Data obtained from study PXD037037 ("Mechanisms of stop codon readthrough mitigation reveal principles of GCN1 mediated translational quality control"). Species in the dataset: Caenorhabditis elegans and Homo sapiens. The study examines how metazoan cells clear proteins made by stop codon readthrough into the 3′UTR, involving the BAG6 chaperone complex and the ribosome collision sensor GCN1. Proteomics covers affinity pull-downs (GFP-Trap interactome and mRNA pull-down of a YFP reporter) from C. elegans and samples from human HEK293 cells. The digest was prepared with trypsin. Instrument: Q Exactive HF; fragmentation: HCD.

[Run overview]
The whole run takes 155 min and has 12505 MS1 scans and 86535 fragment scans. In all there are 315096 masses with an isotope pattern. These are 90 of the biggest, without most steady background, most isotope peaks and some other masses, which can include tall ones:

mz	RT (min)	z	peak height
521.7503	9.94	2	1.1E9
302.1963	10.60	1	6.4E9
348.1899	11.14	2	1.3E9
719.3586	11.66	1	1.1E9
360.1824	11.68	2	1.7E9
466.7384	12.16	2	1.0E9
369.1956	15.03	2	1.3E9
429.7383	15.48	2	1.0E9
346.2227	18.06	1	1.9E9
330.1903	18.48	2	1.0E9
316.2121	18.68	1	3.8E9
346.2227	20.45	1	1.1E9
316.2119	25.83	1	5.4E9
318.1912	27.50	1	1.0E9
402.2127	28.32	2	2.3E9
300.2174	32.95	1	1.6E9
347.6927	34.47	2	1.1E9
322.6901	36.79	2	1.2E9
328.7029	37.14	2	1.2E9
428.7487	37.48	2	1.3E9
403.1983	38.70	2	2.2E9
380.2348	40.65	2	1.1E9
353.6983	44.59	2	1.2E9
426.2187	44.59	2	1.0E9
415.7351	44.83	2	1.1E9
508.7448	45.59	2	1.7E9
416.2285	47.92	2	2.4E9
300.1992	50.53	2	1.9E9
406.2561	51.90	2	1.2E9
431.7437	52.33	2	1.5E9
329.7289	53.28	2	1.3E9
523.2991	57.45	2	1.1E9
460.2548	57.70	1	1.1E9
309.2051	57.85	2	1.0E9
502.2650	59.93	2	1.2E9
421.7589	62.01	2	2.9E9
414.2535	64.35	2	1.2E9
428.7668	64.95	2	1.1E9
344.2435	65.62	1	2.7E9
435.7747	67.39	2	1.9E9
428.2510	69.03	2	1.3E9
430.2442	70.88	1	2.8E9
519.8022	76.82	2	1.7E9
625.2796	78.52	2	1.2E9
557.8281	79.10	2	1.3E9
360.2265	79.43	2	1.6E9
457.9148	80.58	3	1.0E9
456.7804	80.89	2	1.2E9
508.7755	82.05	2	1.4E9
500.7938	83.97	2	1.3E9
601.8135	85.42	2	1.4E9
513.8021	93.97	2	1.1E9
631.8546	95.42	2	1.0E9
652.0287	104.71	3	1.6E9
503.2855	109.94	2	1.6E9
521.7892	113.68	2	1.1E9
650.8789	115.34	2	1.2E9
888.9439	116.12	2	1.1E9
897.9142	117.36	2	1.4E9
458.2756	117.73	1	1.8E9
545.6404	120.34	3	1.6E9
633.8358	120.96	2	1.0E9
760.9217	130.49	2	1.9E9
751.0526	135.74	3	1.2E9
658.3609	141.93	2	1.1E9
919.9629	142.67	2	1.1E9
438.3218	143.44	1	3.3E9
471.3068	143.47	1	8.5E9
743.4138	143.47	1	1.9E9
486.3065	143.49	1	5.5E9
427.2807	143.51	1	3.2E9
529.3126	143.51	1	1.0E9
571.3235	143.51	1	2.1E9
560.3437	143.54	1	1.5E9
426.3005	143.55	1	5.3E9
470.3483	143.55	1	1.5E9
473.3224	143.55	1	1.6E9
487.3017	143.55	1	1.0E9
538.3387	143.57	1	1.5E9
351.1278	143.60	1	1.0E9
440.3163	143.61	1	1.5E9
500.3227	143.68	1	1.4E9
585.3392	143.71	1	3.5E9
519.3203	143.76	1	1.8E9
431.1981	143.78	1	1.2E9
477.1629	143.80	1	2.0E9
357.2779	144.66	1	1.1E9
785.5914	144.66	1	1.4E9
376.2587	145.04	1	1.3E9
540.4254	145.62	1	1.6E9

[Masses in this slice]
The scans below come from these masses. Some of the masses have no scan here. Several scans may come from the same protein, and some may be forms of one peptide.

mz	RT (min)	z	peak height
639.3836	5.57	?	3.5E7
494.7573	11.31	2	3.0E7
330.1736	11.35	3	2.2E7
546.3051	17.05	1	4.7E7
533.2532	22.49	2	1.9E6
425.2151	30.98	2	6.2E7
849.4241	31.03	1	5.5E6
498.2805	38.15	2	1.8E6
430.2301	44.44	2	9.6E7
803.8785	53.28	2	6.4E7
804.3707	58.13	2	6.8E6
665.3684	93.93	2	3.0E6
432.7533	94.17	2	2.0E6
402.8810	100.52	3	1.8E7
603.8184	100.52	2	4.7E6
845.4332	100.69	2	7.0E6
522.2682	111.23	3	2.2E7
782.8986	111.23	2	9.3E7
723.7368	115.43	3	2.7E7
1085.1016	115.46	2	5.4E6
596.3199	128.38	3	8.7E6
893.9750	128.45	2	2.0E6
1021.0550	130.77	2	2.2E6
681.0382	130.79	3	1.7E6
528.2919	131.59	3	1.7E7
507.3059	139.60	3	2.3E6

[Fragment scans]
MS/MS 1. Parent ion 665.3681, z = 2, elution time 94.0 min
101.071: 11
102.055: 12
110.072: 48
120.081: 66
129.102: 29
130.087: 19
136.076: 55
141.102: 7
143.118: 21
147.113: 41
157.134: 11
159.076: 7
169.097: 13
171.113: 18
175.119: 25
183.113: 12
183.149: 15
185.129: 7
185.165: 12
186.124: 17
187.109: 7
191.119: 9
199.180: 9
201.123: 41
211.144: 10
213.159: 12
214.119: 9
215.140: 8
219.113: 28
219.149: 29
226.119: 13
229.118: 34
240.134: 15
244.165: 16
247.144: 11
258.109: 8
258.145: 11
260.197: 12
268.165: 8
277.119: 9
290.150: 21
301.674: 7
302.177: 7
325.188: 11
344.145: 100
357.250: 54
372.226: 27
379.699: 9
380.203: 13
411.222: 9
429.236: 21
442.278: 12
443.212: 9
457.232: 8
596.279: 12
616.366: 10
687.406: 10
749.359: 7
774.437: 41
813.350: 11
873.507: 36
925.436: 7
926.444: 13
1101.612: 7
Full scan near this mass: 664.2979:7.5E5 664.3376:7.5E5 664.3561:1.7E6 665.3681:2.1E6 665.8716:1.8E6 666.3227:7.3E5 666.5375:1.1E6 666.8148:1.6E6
Peak labels:
147.113	y1
260.197	y2
357.250	y3
616.366	y6
687.406	y7
774.437	y8
873.507	y9
1101.612	y11
229.118	b2
344.145	b3
457.232	b4
129.102	y1-H2O
130.087	y1-NH3
201.123	a2
429.236	a4
240.134	VSA-H2O internal
258.145	VSA internal
443.212	N[+0.9840]DIV internal
Best candidate: LN[+0.9840]DIVSATGTPIK
P(correct): 98%
Protein: Isoleucine--tRNA ligase, cytoplasmic (iars-1, Q21926)

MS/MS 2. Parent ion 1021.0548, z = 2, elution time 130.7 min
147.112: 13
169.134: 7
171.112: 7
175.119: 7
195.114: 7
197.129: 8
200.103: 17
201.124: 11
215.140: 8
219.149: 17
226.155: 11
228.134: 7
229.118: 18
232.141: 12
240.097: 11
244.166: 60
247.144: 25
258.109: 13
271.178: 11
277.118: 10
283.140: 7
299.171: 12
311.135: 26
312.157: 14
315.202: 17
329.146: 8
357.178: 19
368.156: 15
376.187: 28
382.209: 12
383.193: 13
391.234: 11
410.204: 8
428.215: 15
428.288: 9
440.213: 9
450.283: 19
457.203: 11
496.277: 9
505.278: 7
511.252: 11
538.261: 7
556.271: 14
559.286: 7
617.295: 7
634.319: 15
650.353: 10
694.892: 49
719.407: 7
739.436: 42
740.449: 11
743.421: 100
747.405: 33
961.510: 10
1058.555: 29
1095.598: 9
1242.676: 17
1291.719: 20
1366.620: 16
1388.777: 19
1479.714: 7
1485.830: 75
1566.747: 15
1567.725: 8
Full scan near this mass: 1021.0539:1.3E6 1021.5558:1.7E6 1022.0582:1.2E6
Peak labels:
147.112	y1
244.166	y2
315.202	y3
428.288	y4
739.436	y7
1095.598	y10
1291.719	y12
1388.777	y13
694.892	y13++
1485.830	y14
743.421	y14++
229.118	b2
357.178	b3
428.215	b4
556.271	b6
226.155	y2-H2O
410.204	b4-H2O
538.261	b6-H2O
201.124	a2
169.134	PV-CO internal
195.114	PP internal
197.129	PV internal
200.103	QA internal
240.097	EQ-H2O internal
258.109	EQ internal
311.135	EQA-H2O internal
312.157	PVD internal
329.146	EQA internal
391.234	PPPV internal
440.213	PVNE internal
496.277	PVDIA internal
505.278	PPPVN internal
634.319	PPPVNE internal
650.353	PPVNEI internal
Best candidate: VEQAGAPPPVNEIPVDIAPK
P(correct): 99%
Protein: Lysosome-Related Organelle protein (lro-1, L8E833)

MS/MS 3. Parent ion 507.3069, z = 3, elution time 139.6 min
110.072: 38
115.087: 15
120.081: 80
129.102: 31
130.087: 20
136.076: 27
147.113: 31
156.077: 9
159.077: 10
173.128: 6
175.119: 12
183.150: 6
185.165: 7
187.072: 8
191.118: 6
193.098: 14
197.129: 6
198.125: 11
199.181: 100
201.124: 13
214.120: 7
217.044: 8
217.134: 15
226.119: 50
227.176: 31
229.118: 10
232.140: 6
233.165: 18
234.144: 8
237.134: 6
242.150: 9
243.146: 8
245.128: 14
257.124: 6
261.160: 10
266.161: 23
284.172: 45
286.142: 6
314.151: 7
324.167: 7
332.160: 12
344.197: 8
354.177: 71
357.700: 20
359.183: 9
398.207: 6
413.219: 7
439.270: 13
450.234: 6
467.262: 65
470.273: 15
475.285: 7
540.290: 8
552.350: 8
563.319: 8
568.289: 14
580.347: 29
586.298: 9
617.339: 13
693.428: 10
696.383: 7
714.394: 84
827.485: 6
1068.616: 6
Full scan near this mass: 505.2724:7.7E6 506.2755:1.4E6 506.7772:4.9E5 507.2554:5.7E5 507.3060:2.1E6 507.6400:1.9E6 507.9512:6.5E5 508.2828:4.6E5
Peak labels:
147.113	y1
284.172	y2
470.273	y4
617.339	y5
714.394	y6
357.700	y6++
827.485	y7
1068.616	y9
227.176	b2
580.347	b5
693.428	b6
129.102	y1-H2O
130.087	y1-NH3
266.161	y2-H2O
696.383	y6-H2O
563.319	b5-NH3
199.181	a2
552.350	a5
198.125	PQ-CO internal
217.134	PF-CO internal
226.119	PQ internal
237.134	VH internal
242.150	QL internal
245.128	PF internal
257.124	QQ internal
314.151	PFS-H2O internal
324.167	SVH internal
332.160	PFS internal
354.177	PQQ internal
467.262	LPQQ internal
568.289	PFSVH internal
110.072	imm H
120.081	imm F
Best candidate: LLPQQLIPFSVHK
P(correct): 99%
Protein: Chimerin 2 (chin-1, Q965N4)

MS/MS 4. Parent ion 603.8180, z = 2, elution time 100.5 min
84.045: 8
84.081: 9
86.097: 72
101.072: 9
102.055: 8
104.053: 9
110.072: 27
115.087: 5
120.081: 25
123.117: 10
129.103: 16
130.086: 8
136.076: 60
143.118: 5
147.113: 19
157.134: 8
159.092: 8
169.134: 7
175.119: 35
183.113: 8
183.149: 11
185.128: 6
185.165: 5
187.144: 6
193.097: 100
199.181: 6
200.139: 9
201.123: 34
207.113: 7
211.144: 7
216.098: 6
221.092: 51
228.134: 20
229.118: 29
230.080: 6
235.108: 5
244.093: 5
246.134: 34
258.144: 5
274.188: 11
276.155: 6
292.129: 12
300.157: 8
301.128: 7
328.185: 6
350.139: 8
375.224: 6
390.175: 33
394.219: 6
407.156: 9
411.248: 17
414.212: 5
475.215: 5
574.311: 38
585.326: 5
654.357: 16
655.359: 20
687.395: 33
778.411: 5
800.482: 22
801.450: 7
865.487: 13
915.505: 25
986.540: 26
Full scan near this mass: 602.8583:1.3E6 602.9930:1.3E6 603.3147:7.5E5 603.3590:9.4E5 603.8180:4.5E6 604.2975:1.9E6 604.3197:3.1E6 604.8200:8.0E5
Peak labels:
175.119	y1
274.188	y2
411.248	y3
574.311	y4
687.395	y5
800.482	y6
915.505	y7
986.540	y8
221.092	b2
292.129	b3
407.156	b4
394.219	y3-NH3
193.097	a2
201.123	DL-CO internal
207.113	YA-CO internal
229.118	DL internal
235.108	YA internal
300.157	ADL internal
301.128	YH internal
414.212	LYH internal
86.097	imm L/I
110.072	imm H
136.076	imm Y
Best candidate: GYADLLYHVR
P(correct): 99%
Protein: Isoleucine--tRNA ligase, cytoplasmic (iars-1, Q21926)

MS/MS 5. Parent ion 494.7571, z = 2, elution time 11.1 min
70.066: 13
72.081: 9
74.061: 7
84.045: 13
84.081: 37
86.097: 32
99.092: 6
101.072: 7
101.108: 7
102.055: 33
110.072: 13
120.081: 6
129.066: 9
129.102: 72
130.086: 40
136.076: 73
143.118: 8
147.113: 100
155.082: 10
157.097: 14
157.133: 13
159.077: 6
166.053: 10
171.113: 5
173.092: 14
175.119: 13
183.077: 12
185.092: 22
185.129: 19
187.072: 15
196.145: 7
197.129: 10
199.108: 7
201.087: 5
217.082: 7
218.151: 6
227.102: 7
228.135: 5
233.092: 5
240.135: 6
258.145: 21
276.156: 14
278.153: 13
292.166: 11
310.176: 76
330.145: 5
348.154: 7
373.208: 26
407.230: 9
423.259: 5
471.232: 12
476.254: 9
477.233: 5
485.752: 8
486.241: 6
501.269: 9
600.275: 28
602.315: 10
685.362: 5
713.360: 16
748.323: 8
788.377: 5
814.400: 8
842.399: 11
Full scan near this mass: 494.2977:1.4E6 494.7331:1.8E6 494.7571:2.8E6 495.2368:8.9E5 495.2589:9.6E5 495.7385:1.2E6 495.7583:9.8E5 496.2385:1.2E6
Peak labels:
147.113	y1
276.156	y2
471.232	b4
600.275	b5
713.360	b6
842.399	b7
129.102	y1-H2O
130.086	y1-NH3
258.145	y2-H2O
101.072	a1
685.362	a6
485.752	p-H2O++
486.241	p-NH3++
84.045	imm E-H2O
84.081	imm K-NH3
86.097	imm L/I
101.108	imm K
102.055	imm E
Best candidate: QRADELEK
P(correct): 95%
Protein: Lysosome-Related Organelle protein (lro-1, L8E833)

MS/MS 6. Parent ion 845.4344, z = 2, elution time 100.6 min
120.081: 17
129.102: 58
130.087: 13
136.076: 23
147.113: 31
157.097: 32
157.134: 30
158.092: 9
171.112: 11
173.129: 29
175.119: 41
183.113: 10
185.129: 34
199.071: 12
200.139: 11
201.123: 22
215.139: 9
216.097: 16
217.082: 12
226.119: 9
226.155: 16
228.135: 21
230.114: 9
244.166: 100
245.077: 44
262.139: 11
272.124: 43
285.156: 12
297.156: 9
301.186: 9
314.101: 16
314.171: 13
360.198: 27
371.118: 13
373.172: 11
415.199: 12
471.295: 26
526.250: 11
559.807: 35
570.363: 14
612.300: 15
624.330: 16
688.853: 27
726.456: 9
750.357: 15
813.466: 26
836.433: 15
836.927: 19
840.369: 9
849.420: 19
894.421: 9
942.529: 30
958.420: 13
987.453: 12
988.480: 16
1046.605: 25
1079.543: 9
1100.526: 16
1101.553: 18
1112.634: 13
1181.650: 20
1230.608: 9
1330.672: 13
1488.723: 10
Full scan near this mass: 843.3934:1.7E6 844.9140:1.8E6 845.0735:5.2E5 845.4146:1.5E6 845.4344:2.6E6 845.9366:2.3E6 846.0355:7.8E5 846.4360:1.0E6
Peak labels:
175.119	y1
360.198	y3
750.357	y6
849.420	y7
559.807	y9++
624.330	y10++
688.853	y11++
185.129	b2
314.171	b3
1330.672	b11
158.092	y1-NH3
988.480	y8-NH3
1230.608	y10-NH3
1488.723	y12-NH3
157.134	a2
836.433	p-H2O++
836.927	p-NH3++
120.081	imm F
Best candidate: ALEEELRVNFENAR
P(correct): 99%
Protein: Lysosome-Related Organelle protein (lro-1, L8E833)

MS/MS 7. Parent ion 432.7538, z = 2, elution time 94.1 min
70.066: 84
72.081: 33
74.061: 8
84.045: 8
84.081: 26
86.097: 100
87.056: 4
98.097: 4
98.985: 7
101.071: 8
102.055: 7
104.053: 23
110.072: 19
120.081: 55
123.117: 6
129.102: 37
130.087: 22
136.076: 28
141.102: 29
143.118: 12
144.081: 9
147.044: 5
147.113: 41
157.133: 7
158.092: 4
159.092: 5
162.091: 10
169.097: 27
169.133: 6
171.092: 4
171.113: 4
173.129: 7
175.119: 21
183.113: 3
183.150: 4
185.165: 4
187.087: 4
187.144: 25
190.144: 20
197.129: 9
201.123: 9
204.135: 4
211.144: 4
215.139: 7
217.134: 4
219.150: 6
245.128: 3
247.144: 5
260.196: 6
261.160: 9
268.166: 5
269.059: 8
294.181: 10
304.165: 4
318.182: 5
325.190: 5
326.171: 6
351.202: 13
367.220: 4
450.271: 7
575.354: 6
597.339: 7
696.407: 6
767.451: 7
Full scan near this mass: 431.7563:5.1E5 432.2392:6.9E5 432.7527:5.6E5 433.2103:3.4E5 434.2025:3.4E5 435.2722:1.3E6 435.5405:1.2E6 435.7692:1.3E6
Peak labels:
147.113	y1
294.181	y2
351.202	y3
450.271	y4
597.339	y5
696.407	y6
767.451	y7
169.097	b2
268.166	b3
129.102	y1-H2O
130.087	y1-NH3
141.102	a2
304.165	FVG internal
318.182	AVF internal
70.066	imm P
72.081	imm V
84.081	imm K-NH3
120.081	imm F
Best candidate: PAVFVGFK
P(correct): 99%
Protein: Isoleucine--tRNA ligase, cytoplasmic (iars-1, Q21926)

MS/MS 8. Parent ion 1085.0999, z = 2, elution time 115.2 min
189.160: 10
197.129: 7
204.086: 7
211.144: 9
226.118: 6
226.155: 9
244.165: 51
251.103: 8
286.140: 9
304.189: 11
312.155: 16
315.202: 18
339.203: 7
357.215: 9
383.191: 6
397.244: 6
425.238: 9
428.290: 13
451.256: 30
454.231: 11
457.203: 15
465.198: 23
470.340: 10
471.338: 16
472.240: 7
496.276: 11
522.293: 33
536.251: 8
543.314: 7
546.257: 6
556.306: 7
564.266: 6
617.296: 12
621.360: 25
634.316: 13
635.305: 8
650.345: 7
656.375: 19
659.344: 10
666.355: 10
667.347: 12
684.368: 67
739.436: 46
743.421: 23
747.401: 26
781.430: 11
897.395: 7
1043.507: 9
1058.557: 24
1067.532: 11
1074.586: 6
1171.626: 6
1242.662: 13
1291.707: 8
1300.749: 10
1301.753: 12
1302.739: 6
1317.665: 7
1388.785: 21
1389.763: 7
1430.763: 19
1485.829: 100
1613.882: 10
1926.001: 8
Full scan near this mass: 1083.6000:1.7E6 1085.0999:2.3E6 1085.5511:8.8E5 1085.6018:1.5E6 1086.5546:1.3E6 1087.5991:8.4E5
Against scan 2, this peptide measures about 128.09 Da heavier. The peaks in common include scan 2's y2, y3, y4, y7, y12, y13, y14 and y14++. Shifted by that mass: that scan's b2 to 357.215 (b3 here), b4 to 556.306 (b5 here), b6 to 684.368 (b7 here).
Peak labels:
244.165	y2
315.202	y3
428.290	y4
543.314	y5
739.436	y7
1291.707	y12
1388.785	y13
1485.829	y14
743.421	y14++
1613.882	y16
357.215	b3
556.306	b5
684.368	b7
781.430	b8
1074.586	b11
1317.665	b13
659.344	b13++
1430.763	b14
1926.001	b19
226.155	y2-H2O
211.144	b2-NH3
339.203	b3-H2O
666.355	b7-H2O
667.347	b7-NH3
1171.626	b12-NH3
650.345	b13-H2O++
656.375	a7
197.129	PV internal
226.118	GAP internal
312.155	PVD internal
425.238	IPVD internal
454.231	NEIP internal
496.276	PVDIA internal
634.316	PPPVNE internal
Best candidate: KVEQAGAPPPVNEIPVDIAPK
P(correct): 99%
Protein: Lysosome-Related Organelle protein (lro-1, L8E833)

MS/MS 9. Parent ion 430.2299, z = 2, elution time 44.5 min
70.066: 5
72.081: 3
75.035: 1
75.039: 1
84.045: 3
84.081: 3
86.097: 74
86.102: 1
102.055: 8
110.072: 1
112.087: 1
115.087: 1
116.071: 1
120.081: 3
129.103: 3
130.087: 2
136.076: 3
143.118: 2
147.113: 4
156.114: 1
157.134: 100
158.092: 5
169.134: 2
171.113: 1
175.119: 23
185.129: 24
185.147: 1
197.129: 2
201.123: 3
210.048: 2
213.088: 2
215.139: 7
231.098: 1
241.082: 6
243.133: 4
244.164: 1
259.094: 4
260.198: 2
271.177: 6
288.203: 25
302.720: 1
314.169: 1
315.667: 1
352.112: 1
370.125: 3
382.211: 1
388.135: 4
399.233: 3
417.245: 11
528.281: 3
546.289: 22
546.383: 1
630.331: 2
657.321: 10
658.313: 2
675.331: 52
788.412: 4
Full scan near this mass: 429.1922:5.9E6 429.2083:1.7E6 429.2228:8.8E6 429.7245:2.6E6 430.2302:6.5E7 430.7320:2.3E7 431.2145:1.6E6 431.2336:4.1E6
Against scan 6, the neutral mass is about 830.41 Da lighter. Recurring here: that scan's b2, b3 and y1.
Peak labels:
175.119	y1
288.203	y2
417.245	y3
546.289	y4
675.331	y5
788.412	y6
185.129	b2
314.169	b3
158.092	y1-NH3
271.177	y2-NH3
399.233	y3-H2O
528.281	y4-H2O
657.321	y5-H2O
157.134	a2
215.139	LE-CO internal
231.098	EE-CO internal
241.082	EE-H2O internal
243.133	LE internal
259.094	EE internal
370.125	EEE-H2O internal
388.135	EEE internal
84.045	imm E-H2O
86.097	imm L/I
102.055	imm E
112.087	imm R-NH3
Best candidate: ALEEELR
P(correct): 90%
Close rivals: ALEEEIR (5%)
The I/L forms fit the peaks equally well.
Protein: Lysosome-Related Organelle protein (lro-1, L8E833) (or a close relative)

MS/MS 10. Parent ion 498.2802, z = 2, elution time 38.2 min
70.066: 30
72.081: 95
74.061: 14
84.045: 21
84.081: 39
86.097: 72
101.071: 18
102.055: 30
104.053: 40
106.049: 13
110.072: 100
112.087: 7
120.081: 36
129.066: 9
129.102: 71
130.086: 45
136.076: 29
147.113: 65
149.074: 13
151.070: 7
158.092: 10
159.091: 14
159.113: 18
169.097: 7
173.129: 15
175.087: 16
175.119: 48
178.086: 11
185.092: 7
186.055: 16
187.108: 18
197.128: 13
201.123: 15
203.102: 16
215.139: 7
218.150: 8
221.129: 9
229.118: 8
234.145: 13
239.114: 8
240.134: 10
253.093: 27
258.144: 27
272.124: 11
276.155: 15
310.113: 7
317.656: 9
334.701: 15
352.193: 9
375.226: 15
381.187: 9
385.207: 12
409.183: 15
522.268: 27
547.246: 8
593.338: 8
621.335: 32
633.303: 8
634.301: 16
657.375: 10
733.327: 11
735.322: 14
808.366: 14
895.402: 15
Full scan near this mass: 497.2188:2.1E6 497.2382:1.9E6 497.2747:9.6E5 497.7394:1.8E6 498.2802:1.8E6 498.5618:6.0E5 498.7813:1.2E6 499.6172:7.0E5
Peak labels:
147.113	y1
276.155	y2
375.226	y3
253.093	b2
310.113	b3
409.183	b4
522.268	b5
621.335	b6
129.102	y1-H2O
130.086	y1-NH3
258.144	y2-H2O
381.187	a4
593.338	a6
272.124	DGV internal
385.207	DGVL internal
72.081	imm V
84.045	imm E-H2O
84.081	imm K-NH3
86.097	imm L/I
102.055	imm E
110.072	imm H
Best candidate: HDGVLVVEK
P(correct): 99%
Protein: BTB domain-containing protein (btb-9, O16746)

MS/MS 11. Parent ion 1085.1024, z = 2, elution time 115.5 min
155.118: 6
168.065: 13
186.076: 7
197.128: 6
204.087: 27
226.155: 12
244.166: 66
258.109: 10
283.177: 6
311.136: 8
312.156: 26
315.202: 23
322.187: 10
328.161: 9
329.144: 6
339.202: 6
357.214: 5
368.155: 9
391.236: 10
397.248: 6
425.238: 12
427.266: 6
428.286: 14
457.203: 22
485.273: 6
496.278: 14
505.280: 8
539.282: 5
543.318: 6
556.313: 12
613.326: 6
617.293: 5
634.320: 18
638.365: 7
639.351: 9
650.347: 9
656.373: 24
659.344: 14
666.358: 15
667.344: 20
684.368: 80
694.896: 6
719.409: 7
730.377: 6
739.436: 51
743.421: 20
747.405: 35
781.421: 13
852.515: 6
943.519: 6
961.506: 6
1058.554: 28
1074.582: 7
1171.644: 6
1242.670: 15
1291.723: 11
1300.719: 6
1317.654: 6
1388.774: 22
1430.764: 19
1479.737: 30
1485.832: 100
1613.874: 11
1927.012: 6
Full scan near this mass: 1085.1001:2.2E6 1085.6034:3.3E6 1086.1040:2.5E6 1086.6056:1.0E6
Same precursor as scan 8 and at about the same time. Shared peaks include scan 8's y4, y5, y7, y12, y13, y14, y14++ and y16.
Peak labels:
244.166	y2
315.202	y3
428.286	y4
543.318	y5
739.436	y7
852.515	y8
1291.723	y12
1388.774	y13
694.896	y13++
1485.832	y14
743.421	y14++
1613.874	y16
357.214	b3
485.273	b4
556.313	b5
613.326	b6
684.368	b7
781.421	b8
1074.582	b11
659.344	b13++
1430.764	b14
226.155	y2-H2O
339.202	b3-H2O
539.282	b5-NH3
666.358	b7-H2O
667.344	b7-NH3
650.347	b13-H2O++
656.373	a7
197.128	PV internal
258.109	EQ internal
311.136	EQA-H2O internal
312.156	PVD internal
328.161	QAGA internal
329.144	EQA internal
391.236	PPPV internal
425.238	IPVD internal
496.278	PVDIA internal
505.280	PPPVN internal
634.320	PPPVNE internal
Best candidate: KVEQAGAPPPVNEIPVDIAPK
P(correct): 99%
Protein: Lysosome-Related Organelle protein (lro-1, L8E833)

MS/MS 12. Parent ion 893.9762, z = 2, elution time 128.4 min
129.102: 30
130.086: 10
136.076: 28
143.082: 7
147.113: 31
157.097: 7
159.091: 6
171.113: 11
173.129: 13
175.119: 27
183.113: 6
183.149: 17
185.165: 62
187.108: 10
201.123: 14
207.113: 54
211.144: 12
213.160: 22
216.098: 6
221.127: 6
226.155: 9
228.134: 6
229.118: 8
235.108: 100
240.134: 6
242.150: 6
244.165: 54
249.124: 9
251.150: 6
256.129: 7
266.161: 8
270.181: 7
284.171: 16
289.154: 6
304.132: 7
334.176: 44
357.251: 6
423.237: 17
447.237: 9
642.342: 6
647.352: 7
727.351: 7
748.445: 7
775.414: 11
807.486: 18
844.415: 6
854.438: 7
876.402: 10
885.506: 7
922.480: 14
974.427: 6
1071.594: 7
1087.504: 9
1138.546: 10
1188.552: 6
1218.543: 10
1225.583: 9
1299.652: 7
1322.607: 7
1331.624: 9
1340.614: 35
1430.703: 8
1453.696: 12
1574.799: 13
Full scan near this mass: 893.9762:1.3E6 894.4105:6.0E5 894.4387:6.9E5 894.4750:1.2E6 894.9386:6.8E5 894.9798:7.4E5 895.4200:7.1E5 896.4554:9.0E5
Peak labels:
147.113	y1
244.165	y2
357.251	y3
748.445	y6
885.506	y7
1071.594	y9
1574.799	y14
213.160	b2
270.181	b3
1299.652	b12
1430.703	b13
129.102	y1-H2O
130.086	y1-NH3
226.155	y2-H2O
185.165	a2
Best candidate: VIGSTEESVHFLMLPK
P(correct): 99%
Protein: Isoleucine--tRNA ligase, cytoplasmic (iars-1, Q21926)

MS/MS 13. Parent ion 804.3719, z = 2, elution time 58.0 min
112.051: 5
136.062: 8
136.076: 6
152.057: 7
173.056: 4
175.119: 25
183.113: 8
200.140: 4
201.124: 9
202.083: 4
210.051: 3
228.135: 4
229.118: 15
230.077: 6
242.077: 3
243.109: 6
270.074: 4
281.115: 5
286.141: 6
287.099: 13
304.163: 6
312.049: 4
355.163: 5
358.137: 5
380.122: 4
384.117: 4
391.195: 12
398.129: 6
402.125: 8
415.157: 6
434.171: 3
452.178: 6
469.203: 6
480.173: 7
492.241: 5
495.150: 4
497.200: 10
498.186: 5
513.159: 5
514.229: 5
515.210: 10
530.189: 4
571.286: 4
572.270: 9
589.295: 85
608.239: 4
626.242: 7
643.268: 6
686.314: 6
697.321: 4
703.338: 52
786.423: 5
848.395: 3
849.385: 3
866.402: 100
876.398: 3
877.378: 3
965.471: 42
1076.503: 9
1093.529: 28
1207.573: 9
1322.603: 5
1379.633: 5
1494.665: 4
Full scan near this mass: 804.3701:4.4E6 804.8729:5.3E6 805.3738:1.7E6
Peak labels:
175.119	y1
304.163	y2
391.195	y3
492.241	y4
589.295	y5
703.338	y6
866.402	y7
965.471	y8
1093.529	y9
1207.573	y10
1322.603	y11
1379.633	y12
229.118	b2
286.141	b3
515.210	b5
643.268	b6
571.286	y5-H2O
572.270	y5-NH3
686.314	y6-NH3
848.395	y7-H2O
1076.503	y9-NH3
497.200	b5-H2O
498.186	b5-NH3
626.242	b6-NH3
201.124	a2
173.056	DG internal
200.140	QV-CO internal
202.083	N[+0.9840]N-CO internal
228.135	QV internal
230.077	N[+0.9840]N internal
243.109	NQ internal
287.099	GN[+0.9840]N internal
358.137	N[+0.9840]NQ internal
402.125	DGN[+0.9840]N internal
415.157	GN[+0.9840]NQ internal
136.076	imm Y
Best candidate: LDGN[+0.9840]NQVYNPTSER
P(correct): 98%
Protein: Lysosome-Related Organelle protein (lro-1, L8E833)

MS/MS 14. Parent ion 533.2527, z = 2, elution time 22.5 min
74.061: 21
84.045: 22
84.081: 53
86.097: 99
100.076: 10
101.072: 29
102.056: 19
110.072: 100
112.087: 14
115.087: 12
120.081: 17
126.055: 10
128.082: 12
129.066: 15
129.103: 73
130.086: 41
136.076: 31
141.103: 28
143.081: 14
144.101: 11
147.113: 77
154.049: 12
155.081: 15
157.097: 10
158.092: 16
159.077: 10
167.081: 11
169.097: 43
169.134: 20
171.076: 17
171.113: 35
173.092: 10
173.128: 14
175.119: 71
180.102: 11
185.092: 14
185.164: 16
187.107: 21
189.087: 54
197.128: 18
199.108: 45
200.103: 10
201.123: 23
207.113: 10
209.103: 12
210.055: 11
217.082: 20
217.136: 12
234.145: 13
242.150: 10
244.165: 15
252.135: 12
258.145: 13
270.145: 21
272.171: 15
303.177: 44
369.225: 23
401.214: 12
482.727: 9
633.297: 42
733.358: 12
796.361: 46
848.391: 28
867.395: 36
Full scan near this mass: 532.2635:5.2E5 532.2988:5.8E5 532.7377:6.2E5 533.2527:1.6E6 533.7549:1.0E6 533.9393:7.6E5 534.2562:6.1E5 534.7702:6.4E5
Peak labels:
175.119	y1
303.177	y3
633.297	y7
796.361	y8
867.395	y9
482.727	y10++
199.108	b2
270.145	b3
158.092	y1-NH3
252.135	b3-H2O
74.061	a1
171.113	a2
242.150	a3
112.087	imm R-NH3
136.076	imm Y
Best candidate: TPAYGSADGAR
P(correct): 99%
Protein: Transcription elongation factor SPT5 (spt-5, Q21338)

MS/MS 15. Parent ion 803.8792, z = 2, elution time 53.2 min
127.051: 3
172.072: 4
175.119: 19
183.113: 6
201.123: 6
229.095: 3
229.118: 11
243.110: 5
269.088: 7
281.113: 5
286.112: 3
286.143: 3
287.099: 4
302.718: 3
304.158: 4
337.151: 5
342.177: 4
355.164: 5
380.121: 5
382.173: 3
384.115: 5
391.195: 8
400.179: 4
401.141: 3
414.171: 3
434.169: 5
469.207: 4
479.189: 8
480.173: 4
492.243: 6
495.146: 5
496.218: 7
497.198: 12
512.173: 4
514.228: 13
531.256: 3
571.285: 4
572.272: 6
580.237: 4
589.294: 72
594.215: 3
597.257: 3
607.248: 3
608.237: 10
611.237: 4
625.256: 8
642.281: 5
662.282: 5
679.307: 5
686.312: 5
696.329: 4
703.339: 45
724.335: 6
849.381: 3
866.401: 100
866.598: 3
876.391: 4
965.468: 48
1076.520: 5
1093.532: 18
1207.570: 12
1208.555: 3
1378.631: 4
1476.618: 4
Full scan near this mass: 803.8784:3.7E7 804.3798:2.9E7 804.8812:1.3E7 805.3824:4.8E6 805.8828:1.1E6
Compared with scan 13, the neutral mass is about 0.99 Da lighter. Shared peaks include scan 13's y3, y4, y5, y6, y7, y8, y9 and y10. Shifted by that mass: scan 13's b5 to 514.228, b6 to 642.281, y12 to 1378.631.
Peak labels:
175.119	y1
304.158	y2
391.195	y3
492.243	y4
589.294	y5
703.339	y6
866.401	y7
965.468	y8
1093.532	y9
1207.570	y10
1378.631	y12
229.118	b2
286.143	b3
400.179	b4
514.228	b5
642.281	b6
571.285	y5-H2O
572.272	y5-NH3
686.312	y6-NH3
849.381	y7-NH3
1476.618	y13-NH3
382.173	b4-H2O
496.218	b5-H2O
497.198	b5-NH3
625.256	b6-NH3
724.335	b7-NH3
201.123	a2
172.072	GN internal
229.095	NN internal
243.110	NQ internal
287.099	DGN internal
342.177	NQV internal
401.141	DGNN internal
414.171	GNNQ internal
Best candidate: LDGNNQVYNPTSER
P(correct): 99%
Protein: Lysosome-Related Organelle protein (lro-1, L8E833)

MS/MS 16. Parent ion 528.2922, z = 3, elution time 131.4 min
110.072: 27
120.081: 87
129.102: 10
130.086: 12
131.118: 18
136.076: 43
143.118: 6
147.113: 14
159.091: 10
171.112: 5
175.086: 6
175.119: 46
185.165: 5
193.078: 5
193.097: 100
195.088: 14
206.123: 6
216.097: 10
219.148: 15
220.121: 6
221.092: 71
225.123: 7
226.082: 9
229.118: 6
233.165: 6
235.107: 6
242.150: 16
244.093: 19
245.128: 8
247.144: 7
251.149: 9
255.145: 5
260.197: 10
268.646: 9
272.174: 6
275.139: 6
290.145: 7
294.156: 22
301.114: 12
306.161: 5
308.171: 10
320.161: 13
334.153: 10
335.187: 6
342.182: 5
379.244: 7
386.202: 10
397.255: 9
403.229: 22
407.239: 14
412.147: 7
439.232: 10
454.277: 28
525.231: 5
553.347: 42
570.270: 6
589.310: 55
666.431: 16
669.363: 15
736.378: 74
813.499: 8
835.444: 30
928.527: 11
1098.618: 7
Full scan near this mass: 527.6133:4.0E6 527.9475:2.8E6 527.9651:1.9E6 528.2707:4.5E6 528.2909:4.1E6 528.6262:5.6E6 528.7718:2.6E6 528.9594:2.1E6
Peak labels:
147.113	y1
260.197	y2
397.255	y3
454.277	y4
553.347	y5
666.431	y6
813.499	y7
928.527	y8
242.150	b2
129.102	y1-H2O
130.086	y1-NH3
379.244	y3-H2O
225.123	b2-NH3
525.231	b5-NH3
294.156	VGH internal
301.114	NEG internal
308.171	GHI internal
407.239	LVGH internal
110.072	imm H
120.081	imm F
Best candidate: LQNEGIDFLVGHIK
P(correct): 99%
Protein: BTB domain-containing protein (btb-9, O16746)

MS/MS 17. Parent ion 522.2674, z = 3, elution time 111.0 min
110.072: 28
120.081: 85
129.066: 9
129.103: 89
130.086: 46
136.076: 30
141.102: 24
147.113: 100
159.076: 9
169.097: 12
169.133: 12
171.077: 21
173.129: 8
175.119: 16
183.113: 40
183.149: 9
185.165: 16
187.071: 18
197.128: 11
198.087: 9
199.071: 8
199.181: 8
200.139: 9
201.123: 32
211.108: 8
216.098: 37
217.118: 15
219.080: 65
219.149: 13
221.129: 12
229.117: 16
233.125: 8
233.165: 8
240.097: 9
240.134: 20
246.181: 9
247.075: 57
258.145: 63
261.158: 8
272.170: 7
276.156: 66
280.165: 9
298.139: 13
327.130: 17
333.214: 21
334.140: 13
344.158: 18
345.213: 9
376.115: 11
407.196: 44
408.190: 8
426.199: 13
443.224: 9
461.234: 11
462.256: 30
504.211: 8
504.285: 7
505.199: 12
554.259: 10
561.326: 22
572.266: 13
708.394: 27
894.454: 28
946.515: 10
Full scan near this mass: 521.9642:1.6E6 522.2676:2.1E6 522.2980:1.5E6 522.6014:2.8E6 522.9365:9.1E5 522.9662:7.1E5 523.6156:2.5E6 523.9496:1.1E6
Peak labels:
147.113	y1
246.181	y2
333.214	y3
462.256	y4
561.326	y5
708.394	y6
894.454	y8
229.117	b2
572.266	b5
129.103	y1-H2O
130.086	y1-NH3
211.108	b2-H2O
298.139	b3-H2O
426.199	b4-H2O
554.259	b5-H2O
201.123	a2
334.140	GEF internal
344.158	SQQ internal
443.224	VSQQ internal
120.081	imm F
Best candidate: EVSQQVGEFVESVK
P(correct): 99%
Protein: Lysosome-Related Organelle protein (lro-1, L8E833)

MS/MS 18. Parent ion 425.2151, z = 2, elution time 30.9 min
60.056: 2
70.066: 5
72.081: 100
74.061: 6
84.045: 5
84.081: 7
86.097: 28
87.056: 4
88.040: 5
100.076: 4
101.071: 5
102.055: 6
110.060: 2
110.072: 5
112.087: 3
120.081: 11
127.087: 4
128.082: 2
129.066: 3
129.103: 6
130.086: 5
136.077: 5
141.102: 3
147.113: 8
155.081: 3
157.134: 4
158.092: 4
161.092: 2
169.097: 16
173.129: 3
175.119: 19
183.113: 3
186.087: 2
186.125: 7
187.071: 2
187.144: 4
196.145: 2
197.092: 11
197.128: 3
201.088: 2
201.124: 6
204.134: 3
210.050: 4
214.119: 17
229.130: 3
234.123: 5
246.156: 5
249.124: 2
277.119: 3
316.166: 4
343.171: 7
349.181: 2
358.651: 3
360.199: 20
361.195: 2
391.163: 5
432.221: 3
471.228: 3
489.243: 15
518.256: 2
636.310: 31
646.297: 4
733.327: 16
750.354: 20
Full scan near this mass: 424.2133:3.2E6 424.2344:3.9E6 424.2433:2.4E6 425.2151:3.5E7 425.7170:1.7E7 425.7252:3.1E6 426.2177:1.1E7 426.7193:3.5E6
Relative to scan 6, this peptide measures about 840.44 Da lighter. The peaks in common include scan 6's y1, y3 and y6.
Peak labels:
175.119	y1
246.156	y2
360.199	y3
489.243	y4
636.310	y5
750.354	y6
214.119	b2
158.092	y1-NH3
229.130	y2-NH3
471.228	y4-H2O
733.327	y6-NH3
197.092	b2-NH3
186.125	a2
186.087	NA internal
249.124	FE-CO internal
277.119	FE internal
391.163	NFE internal
72.081	imm V
84.045	imm E-H2O
87.056	imm N
102.055	imm E
112.087	imm R-NH3
120.081	imm F
Best candidate: VNFENAR
P(correct): 99%
Protein: Lysosome-Related Organelle protein (lro-1, L8E833)

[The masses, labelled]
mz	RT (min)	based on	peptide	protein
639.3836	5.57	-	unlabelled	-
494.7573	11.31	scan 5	QRADELEK	lro-1
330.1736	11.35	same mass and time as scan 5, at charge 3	QRADELEK	lro-1
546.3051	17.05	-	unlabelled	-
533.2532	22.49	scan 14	TPAYGSADGAR	spt-5
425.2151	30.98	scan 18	VNFENAR	lro-1
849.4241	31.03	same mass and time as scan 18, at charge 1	VNFENAR	lro-1
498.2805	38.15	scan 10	HDGVLVVEK	btb-9
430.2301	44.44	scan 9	ALEEELR	lro-1 (or a close relative)
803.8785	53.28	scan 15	LDGNNQVYNPTSER	lro-1
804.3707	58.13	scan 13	LDGN[+0.9840]NQVYNPTSER	lro-1
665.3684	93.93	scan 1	LN[+0.9840]DIVSATGTPIK	iars-1
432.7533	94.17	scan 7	PAVFVGFK	iars-1
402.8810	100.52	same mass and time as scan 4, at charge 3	GYADLLYHVR	iars-1
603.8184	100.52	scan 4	GYADLLYHVR	iars-1
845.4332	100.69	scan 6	ALEEELRVNFENAR	lro-1
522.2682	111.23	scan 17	EVSQQVGEFVESVK	lro-1
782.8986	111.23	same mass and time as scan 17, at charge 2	EVSQQVGEFVESVK	lro-1
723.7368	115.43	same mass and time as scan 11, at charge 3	KVEQAGAPPPVNEIPVDIAPK	lro-1
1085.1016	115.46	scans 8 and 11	KVEQAGAPPPVNEIPVDIAPK	lro-1
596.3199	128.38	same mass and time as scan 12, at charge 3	VIGSTEESVHFLMLPK	iars-1
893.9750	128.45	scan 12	VIGSTEESVHFLMLPK	iars-1
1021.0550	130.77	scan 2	VEQAGAPPPVNEIPVDIAPK	lro-1
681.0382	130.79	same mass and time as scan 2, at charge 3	VEQAGAPPPVNEIPVDIAPK	lro-1
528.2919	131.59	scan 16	LQNEGIDFLVGHIK	btb-9
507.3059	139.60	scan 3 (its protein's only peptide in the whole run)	LLPQQLIPFSVHK	chin-1 (rests on one peptide)

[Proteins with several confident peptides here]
- Scans 1, 4, 7 and 12: 4 peptides of Isoleucine--tRNA ligase, cytoplasmic (iars-1, Q21926). These scans cover residues 206-213, 786-801, 1022-1034 and 1094-1103 of its 1141 residues.
- Scans 2, 5, 6, 8, 9, 11, 13, 15, 17 and 18: 8 peptides of Lysosome-Related Organelle protein (lro-1, L8E833). These scans cover residues 38-51, 78-85, 107-120, 300-320 and 368-381 of its 406 residues. 1 of the peptides could also come from a close relative.
- Scans 10 and 16: 2 peptides of BTB domain-containing protein (btb-9, O16746). These scans cover residues 57-70 and 133-141 of its 291 residues.